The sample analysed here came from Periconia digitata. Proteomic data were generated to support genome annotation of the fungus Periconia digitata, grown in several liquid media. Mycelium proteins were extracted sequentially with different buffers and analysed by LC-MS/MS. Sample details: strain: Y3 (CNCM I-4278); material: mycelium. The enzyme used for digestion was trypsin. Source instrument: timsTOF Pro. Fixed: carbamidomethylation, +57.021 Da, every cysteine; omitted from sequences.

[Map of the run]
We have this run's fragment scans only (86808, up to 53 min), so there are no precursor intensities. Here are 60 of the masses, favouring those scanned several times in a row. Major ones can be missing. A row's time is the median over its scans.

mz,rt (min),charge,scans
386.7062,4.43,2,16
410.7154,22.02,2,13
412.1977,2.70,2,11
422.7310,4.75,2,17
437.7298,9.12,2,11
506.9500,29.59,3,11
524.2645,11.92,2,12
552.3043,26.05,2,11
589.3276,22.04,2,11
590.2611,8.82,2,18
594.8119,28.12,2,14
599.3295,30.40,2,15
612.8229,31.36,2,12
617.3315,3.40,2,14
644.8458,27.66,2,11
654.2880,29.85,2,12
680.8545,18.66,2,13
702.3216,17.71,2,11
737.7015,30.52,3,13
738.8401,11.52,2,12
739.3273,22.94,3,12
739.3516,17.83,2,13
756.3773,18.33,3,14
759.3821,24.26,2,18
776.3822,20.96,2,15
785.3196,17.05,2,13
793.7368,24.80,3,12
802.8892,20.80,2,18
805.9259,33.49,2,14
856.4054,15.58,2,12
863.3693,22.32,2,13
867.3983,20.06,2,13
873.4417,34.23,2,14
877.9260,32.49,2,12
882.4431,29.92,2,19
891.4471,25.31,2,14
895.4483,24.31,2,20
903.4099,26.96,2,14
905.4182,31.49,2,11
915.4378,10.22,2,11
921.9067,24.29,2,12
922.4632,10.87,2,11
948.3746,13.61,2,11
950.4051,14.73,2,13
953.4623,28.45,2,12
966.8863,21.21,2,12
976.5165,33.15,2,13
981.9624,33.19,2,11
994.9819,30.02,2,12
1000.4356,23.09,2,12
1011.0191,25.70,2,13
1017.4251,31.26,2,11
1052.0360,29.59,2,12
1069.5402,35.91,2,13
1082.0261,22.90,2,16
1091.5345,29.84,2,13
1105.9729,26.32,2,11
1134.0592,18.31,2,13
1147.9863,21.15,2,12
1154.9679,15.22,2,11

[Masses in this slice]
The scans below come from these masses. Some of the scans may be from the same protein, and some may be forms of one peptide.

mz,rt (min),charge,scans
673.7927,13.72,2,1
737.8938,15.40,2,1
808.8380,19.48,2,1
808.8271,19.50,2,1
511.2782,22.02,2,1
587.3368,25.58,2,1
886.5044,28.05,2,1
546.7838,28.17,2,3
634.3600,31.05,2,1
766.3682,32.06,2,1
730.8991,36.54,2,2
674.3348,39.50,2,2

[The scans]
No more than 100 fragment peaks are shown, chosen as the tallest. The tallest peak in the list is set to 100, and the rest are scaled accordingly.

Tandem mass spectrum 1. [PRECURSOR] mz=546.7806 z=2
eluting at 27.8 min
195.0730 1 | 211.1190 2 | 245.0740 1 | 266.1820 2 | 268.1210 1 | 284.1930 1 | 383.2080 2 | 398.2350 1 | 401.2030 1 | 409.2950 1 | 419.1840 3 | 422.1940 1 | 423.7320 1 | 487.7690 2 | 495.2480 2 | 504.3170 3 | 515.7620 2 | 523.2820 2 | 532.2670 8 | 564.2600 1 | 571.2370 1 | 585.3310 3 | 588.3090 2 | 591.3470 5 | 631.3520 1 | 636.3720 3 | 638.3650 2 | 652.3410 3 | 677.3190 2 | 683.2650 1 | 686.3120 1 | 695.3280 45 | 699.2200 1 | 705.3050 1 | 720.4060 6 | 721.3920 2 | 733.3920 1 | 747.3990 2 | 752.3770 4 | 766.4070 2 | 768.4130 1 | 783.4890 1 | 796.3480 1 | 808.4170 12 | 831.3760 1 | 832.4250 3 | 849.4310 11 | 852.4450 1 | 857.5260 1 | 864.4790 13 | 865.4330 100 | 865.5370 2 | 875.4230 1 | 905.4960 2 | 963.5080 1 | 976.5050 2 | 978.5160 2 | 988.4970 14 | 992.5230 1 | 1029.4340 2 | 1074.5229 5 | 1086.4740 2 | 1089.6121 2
Marked peaks: none
Proposed sequence: unassigned

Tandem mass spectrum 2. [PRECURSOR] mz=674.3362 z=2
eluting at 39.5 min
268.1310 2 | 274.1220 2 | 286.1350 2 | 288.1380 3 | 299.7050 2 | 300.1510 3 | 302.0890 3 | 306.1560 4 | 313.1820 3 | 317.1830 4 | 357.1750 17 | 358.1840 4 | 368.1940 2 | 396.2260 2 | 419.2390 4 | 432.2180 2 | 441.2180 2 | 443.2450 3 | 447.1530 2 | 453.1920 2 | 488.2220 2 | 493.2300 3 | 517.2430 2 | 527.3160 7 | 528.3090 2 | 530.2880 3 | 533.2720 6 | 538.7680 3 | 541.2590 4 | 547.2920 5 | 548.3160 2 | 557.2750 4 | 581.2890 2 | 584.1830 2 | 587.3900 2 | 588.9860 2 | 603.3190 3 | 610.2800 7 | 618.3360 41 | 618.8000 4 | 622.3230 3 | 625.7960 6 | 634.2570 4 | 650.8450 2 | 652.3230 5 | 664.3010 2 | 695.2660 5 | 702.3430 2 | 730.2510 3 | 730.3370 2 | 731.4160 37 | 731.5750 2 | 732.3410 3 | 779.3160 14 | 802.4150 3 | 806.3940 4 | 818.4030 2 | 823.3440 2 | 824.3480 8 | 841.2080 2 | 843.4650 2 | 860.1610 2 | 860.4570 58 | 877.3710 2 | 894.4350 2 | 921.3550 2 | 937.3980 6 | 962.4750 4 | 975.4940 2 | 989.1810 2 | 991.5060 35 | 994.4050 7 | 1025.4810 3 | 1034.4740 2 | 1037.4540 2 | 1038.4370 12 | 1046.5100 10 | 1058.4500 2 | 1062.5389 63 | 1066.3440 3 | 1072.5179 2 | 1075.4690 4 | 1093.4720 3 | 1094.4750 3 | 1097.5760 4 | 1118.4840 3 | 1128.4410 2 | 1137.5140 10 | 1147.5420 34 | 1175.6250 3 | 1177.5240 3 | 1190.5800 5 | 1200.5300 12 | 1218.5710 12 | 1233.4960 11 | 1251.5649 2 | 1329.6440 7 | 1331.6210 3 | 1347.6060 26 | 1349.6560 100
Marked peaks: 306.16 [y2]; 419.24 [y3]; 547.29 [y4]; 618.34 [y5]; 731.42 [y6]; 860.46 [y7]; 991.51 [y8]; 1062.54 [y9]; 1175.63 [y10]; 286.14 [b3]; 357.18 [b4]; 488.22 [b5]; 730.34 [b7]; 268.13 [b3-H2O]; 1025.48 [b10-NH3]; 702.34 [a7]; 313.18 [internal IAQ]
Proposed sequence: DGIAMEIAQLMR
Est. probability: 99%
Protein: Acetyl-CoA carboxylase (PDIGIT_LOCUS14236, A0A9W4UQD9)

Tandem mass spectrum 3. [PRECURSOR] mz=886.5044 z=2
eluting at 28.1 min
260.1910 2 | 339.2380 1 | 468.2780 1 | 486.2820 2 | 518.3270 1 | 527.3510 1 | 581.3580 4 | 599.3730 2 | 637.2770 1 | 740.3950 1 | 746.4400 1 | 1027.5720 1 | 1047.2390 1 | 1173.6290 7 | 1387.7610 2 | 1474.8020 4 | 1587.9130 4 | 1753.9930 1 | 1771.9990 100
Marked peaks: 1173.63 [y10]; 1387.76 [y12]; 1474.80 [y13]; 1587.91 [y14]; 599.37 [b6]; 1027.57 [b10]; 468.28 [b5-H2O]; 581.36 [b6-H2O]; 1772.00 [precursor]
Proposed sequence: ALLSTLPTTEKEEVLK
Est. probability: 90%
Protein: Acetyl-CoA carboxylase (PDIGIT_LOCUS14236, A0A9W4UQD9)

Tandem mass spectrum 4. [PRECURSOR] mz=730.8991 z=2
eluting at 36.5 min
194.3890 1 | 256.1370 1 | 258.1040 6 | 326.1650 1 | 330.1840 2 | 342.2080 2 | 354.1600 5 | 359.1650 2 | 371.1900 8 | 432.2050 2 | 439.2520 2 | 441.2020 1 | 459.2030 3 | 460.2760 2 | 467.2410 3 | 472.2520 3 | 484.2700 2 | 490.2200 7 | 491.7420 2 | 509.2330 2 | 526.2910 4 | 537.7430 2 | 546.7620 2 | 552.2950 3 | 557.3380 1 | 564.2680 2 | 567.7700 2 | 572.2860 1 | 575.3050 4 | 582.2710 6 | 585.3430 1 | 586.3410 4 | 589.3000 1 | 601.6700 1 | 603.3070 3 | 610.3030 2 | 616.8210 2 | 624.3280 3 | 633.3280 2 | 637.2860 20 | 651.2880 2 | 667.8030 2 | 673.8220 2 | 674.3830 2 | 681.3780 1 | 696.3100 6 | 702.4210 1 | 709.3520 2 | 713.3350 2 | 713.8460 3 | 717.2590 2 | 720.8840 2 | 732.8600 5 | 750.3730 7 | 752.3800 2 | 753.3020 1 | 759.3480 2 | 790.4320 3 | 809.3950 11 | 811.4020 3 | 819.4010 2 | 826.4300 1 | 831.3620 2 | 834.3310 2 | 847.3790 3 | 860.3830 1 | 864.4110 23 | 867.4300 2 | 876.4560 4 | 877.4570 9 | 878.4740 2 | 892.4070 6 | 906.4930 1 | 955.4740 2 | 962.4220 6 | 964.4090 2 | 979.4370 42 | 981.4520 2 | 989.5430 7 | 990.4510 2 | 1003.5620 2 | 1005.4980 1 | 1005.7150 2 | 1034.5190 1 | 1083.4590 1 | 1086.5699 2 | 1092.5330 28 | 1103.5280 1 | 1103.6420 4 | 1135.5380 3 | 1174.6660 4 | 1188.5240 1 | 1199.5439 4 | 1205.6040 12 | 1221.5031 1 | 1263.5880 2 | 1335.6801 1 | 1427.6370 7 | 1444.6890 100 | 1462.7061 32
Marked peaks: 575.31 [y5]; 876.46 [y8]; 989.54 [y9]; 359.17 [b4]; 472.25 [b5]; 585.34 [b6]
Proposed sequence: GVMALLSTLPTTEK
Est. probability: 60%
Protein: Acetyl-CoA carboxylase (PDIGIT_LOCUS14236, A0A9W4UQD9), if the peptide is right
Probably co-isolated: QELLDNLFEDAR (2+, m/z 731.85): 258.10 [b2]; 371.19 [b3]; 484.27 [b4]; 490.22 [y4]; 637.29 [y5]; 750.37 [y6]; 864.41 [y7]; 979.44 [y8]; 1205.60 [y10]

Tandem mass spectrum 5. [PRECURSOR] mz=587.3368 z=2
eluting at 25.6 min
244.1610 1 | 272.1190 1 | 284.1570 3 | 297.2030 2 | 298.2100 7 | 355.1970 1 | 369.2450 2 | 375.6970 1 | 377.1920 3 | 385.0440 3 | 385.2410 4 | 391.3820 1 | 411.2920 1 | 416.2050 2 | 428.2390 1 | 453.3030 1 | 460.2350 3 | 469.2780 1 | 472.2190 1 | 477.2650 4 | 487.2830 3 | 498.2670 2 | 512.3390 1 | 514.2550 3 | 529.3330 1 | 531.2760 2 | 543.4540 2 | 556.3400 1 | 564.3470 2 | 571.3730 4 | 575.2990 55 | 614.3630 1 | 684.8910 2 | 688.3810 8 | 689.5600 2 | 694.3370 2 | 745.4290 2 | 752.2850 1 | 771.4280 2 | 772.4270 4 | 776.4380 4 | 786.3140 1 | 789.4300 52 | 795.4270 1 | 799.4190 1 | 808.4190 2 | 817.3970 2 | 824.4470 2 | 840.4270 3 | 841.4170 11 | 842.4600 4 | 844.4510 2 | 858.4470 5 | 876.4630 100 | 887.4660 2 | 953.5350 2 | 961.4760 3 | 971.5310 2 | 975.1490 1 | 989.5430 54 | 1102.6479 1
Against scan 3, this peptide measures about 598.34 Da lighter. Shifted by that mass: scan 3's y10 to 575.30 (y5 here), y12 to 789.43 (y7 here), y13 to 876.46 (y8 here).
Marked peaks: 575.30 [y5]; 688.38 [y6]; 789.43 [y7]; 876.46 [y8]; 989.54 [y9]; 298.21 [b3]; 385.24 [b4]; 460.24 [y4-H2O]; 858.45 [y8-H2O]; 971.53 [y9-H2O]
Proposed sequence: ALLSTLPTTEK
Est. probability: 99%
Protein: Acetyl-CoA carboxylase (PDIGIT_LOCUS14236, A0A9W4UQD9)

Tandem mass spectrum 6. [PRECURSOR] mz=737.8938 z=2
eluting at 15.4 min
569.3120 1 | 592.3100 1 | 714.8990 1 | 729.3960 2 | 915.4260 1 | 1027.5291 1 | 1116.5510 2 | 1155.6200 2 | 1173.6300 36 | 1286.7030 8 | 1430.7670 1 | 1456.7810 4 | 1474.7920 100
Marked peaks: 1173.63 [y10]; 1286.70 [y11]; 1116.55 [b10]; 1155.62 [y10-H2O]; 729.40 [precursor-NH3^2]; 1474.79 [precursor]
Proposed sequence: STLPTTEKEEVLK
Est. probability: 85%
Protein: Acetyl-CoA carboxylase (PDIGIT_LOCUS14236, A0A9W4UQD9)

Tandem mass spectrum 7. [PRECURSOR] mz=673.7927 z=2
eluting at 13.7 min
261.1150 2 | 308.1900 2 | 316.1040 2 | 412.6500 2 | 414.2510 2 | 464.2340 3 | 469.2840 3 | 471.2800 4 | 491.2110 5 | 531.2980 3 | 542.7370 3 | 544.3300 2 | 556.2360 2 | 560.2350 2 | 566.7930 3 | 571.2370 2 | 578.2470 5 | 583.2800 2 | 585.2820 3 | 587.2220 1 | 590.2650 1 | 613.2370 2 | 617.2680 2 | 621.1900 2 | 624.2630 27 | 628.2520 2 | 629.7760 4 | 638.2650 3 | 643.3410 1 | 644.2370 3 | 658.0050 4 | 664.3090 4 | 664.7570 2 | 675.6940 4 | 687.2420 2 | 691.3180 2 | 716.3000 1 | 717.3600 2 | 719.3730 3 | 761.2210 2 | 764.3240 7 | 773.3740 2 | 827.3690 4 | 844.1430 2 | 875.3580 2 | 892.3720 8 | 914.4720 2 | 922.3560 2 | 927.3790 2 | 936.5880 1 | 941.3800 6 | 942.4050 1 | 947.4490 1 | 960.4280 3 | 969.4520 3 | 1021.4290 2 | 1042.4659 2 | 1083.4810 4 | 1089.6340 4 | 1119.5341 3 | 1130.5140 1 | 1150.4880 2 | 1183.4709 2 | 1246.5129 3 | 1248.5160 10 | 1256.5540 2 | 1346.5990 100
Marked peaks: 491.21 [y5]; 578.25 [y6]; 764.32 [y7]; 892.37 [y8]; 1021.43 [y9]; 1150.49 [y10]; 624.26 [y11^2]; 583.28 [b5]; 560.24 [y6-H2O]; 875.36 [y8-NH3]
Proposed sequence: VPEEQWSGDGSR
Est. probability: 85%
Protein: FAD dependent oxidoreductase domain-containing protein (PDIGIT_LOCUS13567, A0A9W4USY1)

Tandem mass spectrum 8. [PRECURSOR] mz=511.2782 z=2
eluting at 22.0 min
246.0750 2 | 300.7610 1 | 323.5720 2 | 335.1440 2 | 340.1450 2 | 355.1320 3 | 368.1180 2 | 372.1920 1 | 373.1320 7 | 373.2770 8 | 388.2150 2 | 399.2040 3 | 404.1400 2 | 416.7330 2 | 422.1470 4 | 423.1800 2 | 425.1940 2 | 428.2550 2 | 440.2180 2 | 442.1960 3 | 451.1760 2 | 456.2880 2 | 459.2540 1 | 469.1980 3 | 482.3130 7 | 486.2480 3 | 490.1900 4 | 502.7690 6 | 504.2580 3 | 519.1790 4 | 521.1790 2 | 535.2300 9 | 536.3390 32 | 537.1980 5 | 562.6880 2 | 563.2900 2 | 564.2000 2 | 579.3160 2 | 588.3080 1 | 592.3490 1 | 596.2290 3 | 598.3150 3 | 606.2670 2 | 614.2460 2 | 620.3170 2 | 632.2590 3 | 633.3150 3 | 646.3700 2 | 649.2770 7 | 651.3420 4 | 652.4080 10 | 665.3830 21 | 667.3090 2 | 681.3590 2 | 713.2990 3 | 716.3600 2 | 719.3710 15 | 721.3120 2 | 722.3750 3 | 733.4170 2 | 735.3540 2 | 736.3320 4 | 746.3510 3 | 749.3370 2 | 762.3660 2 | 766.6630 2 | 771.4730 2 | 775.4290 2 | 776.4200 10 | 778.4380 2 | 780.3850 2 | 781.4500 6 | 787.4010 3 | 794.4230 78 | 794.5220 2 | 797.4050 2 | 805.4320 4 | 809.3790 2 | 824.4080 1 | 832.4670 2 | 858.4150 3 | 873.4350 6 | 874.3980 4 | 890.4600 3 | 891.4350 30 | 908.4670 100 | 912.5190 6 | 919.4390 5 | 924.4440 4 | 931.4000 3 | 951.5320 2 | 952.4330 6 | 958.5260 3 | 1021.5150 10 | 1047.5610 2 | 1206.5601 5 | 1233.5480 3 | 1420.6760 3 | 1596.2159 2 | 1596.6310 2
Marked peaks: 373.28 [y3]; 536.34 [y4]; 665.38 [y5]; 794.42 [y6]; 908.47 [y7]; 649.28 [b5]; 762.37 [b6]; 776.42 [y6-H2O]; 890.46 [y7-H2O]; 891.44 [y7-NH3]; 340.15 [b3-NH3]; 632.26 [b5-NH3]; 858.42 [b7-NH3]; 502.77 [precursor-NH3^2]; 373.13 [internal NEE]
Proposed sequence: LNEEYILK
Est. probability: 99%
Protein: Acetyl-CoA carboxylase (PDIGIT_LOCUS14236, A0A9W4UQD9)

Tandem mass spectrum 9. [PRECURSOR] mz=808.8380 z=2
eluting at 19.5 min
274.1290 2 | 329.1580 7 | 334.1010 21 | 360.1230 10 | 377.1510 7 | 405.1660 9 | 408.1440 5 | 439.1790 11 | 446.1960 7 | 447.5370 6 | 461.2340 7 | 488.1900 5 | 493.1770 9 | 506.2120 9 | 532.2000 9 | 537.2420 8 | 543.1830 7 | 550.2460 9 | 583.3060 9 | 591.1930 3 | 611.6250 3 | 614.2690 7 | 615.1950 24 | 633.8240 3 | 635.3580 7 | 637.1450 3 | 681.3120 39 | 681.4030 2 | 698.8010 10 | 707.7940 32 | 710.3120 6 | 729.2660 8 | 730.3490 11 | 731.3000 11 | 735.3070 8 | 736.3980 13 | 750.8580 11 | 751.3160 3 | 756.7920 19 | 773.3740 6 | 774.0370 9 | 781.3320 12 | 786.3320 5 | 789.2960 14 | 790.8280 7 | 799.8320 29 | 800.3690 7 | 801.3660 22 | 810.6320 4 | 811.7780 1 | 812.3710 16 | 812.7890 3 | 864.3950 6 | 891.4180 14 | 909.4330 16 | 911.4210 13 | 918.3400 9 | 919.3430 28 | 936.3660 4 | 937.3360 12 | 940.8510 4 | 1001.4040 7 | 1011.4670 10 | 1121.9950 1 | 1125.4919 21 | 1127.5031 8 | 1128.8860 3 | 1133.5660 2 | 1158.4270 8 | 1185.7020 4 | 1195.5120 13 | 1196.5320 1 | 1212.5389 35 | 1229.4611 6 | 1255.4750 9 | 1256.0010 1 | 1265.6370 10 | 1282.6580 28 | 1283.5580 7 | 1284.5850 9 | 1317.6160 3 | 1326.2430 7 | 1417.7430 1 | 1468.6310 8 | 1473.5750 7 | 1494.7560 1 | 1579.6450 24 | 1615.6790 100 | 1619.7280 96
Marked peaks: 461.23 [y4]; 681.31 [y6]; 909.43 [y8]; 1125.49 [y10]; 1212.54 [y11]; 1283.56 [y12]; 707.79 [y13^2]; 334.10 [b3]; 936.37 [b9]; 891.42 [y8-H2O]; 1195.51 [y11-NH3]; 698.80 [y13-H2O^2]; 756.79 [y14-NH3^2]; 789.30 [b8-H2O]; 918.34 [b9-H2O]; 799.83 [precursor-H2O^2]
Proposed sequence: SDMASDTVEGYANEK
Est. probability: 90%
Protein: Major facilitator superfamily (MFS) profile domain-containing protein (PDIGIT_LOCUS8325, A0A9W4UI05)

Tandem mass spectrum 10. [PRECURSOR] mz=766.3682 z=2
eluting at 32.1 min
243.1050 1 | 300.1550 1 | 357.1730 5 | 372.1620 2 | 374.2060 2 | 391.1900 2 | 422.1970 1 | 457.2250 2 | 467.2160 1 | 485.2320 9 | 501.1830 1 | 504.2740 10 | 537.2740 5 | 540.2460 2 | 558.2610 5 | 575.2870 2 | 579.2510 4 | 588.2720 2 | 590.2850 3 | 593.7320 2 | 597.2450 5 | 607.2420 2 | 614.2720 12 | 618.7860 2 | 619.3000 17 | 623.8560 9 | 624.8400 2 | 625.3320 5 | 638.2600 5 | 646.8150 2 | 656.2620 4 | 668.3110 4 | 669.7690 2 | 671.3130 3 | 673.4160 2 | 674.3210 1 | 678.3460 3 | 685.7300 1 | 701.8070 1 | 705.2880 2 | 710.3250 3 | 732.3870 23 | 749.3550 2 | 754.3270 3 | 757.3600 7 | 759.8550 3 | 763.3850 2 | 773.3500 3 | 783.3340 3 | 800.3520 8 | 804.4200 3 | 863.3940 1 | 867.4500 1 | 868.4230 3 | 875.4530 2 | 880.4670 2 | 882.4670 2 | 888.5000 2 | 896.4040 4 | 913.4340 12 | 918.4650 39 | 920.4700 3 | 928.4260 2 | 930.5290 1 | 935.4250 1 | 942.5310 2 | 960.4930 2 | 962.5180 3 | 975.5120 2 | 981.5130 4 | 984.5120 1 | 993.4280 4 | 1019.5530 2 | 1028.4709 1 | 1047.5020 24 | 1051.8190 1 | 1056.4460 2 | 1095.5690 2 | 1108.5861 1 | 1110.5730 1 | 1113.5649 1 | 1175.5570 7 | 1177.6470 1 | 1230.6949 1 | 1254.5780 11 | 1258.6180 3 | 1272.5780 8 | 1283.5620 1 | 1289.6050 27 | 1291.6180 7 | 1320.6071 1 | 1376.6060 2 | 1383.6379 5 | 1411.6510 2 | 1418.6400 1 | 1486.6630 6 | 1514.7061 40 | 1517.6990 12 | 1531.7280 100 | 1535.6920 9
Marked peaks: 391.19 [y3]; 504.27 [y4]; 619.30 [y5]; 732.39 [y6]; 918.47 [y7]; 1047.50 [y8]; 1175.56 [y9]; 1289.61 [y10]; 1418.64 [y11]; 357.17 [b3]; 485.23 [b4]; 614.27 [b5]; 800.35 [b6]; 913.43 [b7]; 1028.47 [b8]; 1272.58 [y10-NH3]; 467.22 [b4-H2O]; 597.25 [b5-NH3]; 783.33 [b6-NH3]; 896.40 [b7-NH3]; 757.36 [precursor-H2O^2]; 1531.73 [precursor]
Proposed sequence: LENQEWLDLTDR
Est. probability: 99%
Protein: Major facilitator superfamily (MFS) profile domain-containing protein (PDIGIT_LOCUS8325, A0A9W4UI05)

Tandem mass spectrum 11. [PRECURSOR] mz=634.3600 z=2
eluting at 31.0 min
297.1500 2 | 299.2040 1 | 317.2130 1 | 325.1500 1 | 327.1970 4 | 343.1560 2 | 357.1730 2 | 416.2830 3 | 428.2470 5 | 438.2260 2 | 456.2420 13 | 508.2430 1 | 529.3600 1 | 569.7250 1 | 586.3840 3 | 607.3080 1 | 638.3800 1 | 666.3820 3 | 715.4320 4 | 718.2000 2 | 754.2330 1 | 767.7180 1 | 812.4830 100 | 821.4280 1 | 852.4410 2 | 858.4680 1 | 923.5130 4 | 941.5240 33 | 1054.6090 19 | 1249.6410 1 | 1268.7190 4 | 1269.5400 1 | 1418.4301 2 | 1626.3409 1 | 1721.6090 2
Marked peaks: 317.21 [y3]; 416.28 [y4]; 529.36 [y5]; 586.38 [y6]; 715.43 [y7]; 812.48 [y8]; 941.52 [y9]; 1054.61 [y10]; 327.20 [b4]; 456.24 [b5]; 852.44 [b9]; 299.20 [y3-H2O]; 923.51 [y9-H2O]; 438.23 [b5-H2O]; 428.25 [a5]
Proposed sequence: GGVLEPEGIVGIK
Est. probability: 99%
Protein: Acetyl-CoA carboxylase (PDIGIT_LOCUS14236, A0A9W4UQD9)

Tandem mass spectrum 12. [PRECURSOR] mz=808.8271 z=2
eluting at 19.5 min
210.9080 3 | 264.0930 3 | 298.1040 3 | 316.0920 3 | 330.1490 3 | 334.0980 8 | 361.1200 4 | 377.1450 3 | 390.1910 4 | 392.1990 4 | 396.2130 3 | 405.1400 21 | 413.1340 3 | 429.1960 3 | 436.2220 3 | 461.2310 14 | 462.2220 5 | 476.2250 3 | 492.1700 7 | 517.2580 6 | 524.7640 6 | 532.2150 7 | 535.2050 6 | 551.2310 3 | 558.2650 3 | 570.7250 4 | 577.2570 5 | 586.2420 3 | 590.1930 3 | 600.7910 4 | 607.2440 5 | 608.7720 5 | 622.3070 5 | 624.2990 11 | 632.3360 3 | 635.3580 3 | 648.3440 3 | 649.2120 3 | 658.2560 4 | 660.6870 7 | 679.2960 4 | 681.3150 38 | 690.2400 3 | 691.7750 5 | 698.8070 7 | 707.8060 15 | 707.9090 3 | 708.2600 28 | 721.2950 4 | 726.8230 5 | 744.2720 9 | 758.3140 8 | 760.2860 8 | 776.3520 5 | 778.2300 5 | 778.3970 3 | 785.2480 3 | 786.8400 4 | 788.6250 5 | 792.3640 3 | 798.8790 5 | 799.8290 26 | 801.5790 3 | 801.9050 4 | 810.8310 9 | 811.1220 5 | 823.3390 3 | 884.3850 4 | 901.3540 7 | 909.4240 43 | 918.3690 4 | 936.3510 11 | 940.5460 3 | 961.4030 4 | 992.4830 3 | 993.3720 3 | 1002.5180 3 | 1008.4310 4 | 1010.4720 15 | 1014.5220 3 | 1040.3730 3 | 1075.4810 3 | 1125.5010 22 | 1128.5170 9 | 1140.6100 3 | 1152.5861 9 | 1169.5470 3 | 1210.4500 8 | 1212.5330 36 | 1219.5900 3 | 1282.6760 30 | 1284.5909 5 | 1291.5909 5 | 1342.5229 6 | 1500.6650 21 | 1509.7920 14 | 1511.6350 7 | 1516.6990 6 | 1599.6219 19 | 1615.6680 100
The same precursor as scan 9 and at about the same time. Recurring here: that scan's b3, b9, y4, y6, y8, y10, y11 and y13^2.
Marked peaks: 390.19 [y3]; 461.23 [y4]; 624.30 [y5]; 681.32 [y6]; 909.42 [y8]; 1010.47 [y9]; 1125.50 [y10]; 1212.53 [y11]; 707.81 [y13^2]; 334.10 [b3]; 405.14 [b4]; 492.17 [b5]; 708.26 [b7]; 936.35 [b9]; 993.37 [b10]; 698.81 [y13-H2O^2]; 1511.64 [y14-H2O]; 316.09 [b3-H2O]; 690.24 [b7-H2O]; 377.15 [a4]; 799.83 [precursor-H2O^2]
Proposed sequence: SDMASDTVEGYANEK
Est. probability: 99%
Protein: Major facilitator superfamily (MFS) profile domain-containing protein (PDIGIT_LOCUS8325, A0A9W4UI05)

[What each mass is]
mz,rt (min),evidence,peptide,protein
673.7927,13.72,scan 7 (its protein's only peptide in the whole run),VPEEQWSGDGSR,FAD dependent oxidoreductase domain-containing protein (A0A9W4USY1) (rests on one peptide)
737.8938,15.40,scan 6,STLPTTEKEEVLK,Acetyl-CoA carboxylase (A0A9W4UQD9)
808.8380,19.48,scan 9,SDMASDTVEGYANEK,Major facilitator superfamily (MFS) profile domain-containing protein (A0A9W4UI05)
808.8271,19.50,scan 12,SDMASDTVEGYANEK,Major facilitator superfamily (MFS) profile domain-containing protein (A0A9W4UI05)
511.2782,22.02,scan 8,LNEEYILK,Acetyl-CoA carboxylase (A0A9W4UQD9)
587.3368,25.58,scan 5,ALLSTLPTTEK,Acetyl-CoA carboxylase (A0A9W4UQD9)
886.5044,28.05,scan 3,ALLSTLPTTEKEEVLK,Acetyl-CoA carboxylase (A0A9W4UQD9)
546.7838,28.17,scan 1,unknown,-
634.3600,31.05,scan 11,GGVLEPEGIVGIK,Acetyl-CoA carboxylase (A0A9W4UQD9)
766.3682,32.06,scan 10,LENQEWLDLTDR,Major facilitator superfamily (MFS) profile domain-containing protein (A0A9W4UI05)
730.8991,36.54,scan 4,GVMALLSTLPTTEK (uncertain),"Acetyl-CoA carboxylase (A0A9W4UQD9), if the peptide is right"
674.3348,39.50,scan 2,DGIAMEIAQLMR,Acetyl-CoA carboxylase (A0A9W4UQD9)

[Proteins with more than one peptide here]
- Scans 2, 3, 5, 6, 8 and 11: 6 peptides of Acetyl-CoA carboxylase (PDIGIT_LOCUS14236, A0A9W4UQD9). These scans cover residues 2058-2070, 2166-2173, 2237-2248 and 2260-2275 of its 2280 residues. Scan 4 may belong here too.
- Scans 9, 10 and 12: 2 peptides of Major facilitator superfamily (MFS) profile domain-containing protein (PDIGIT_LOCUS8325, A0A9W4UI05). These scans cover residues 3-17 and 508-519 of its 528 residues.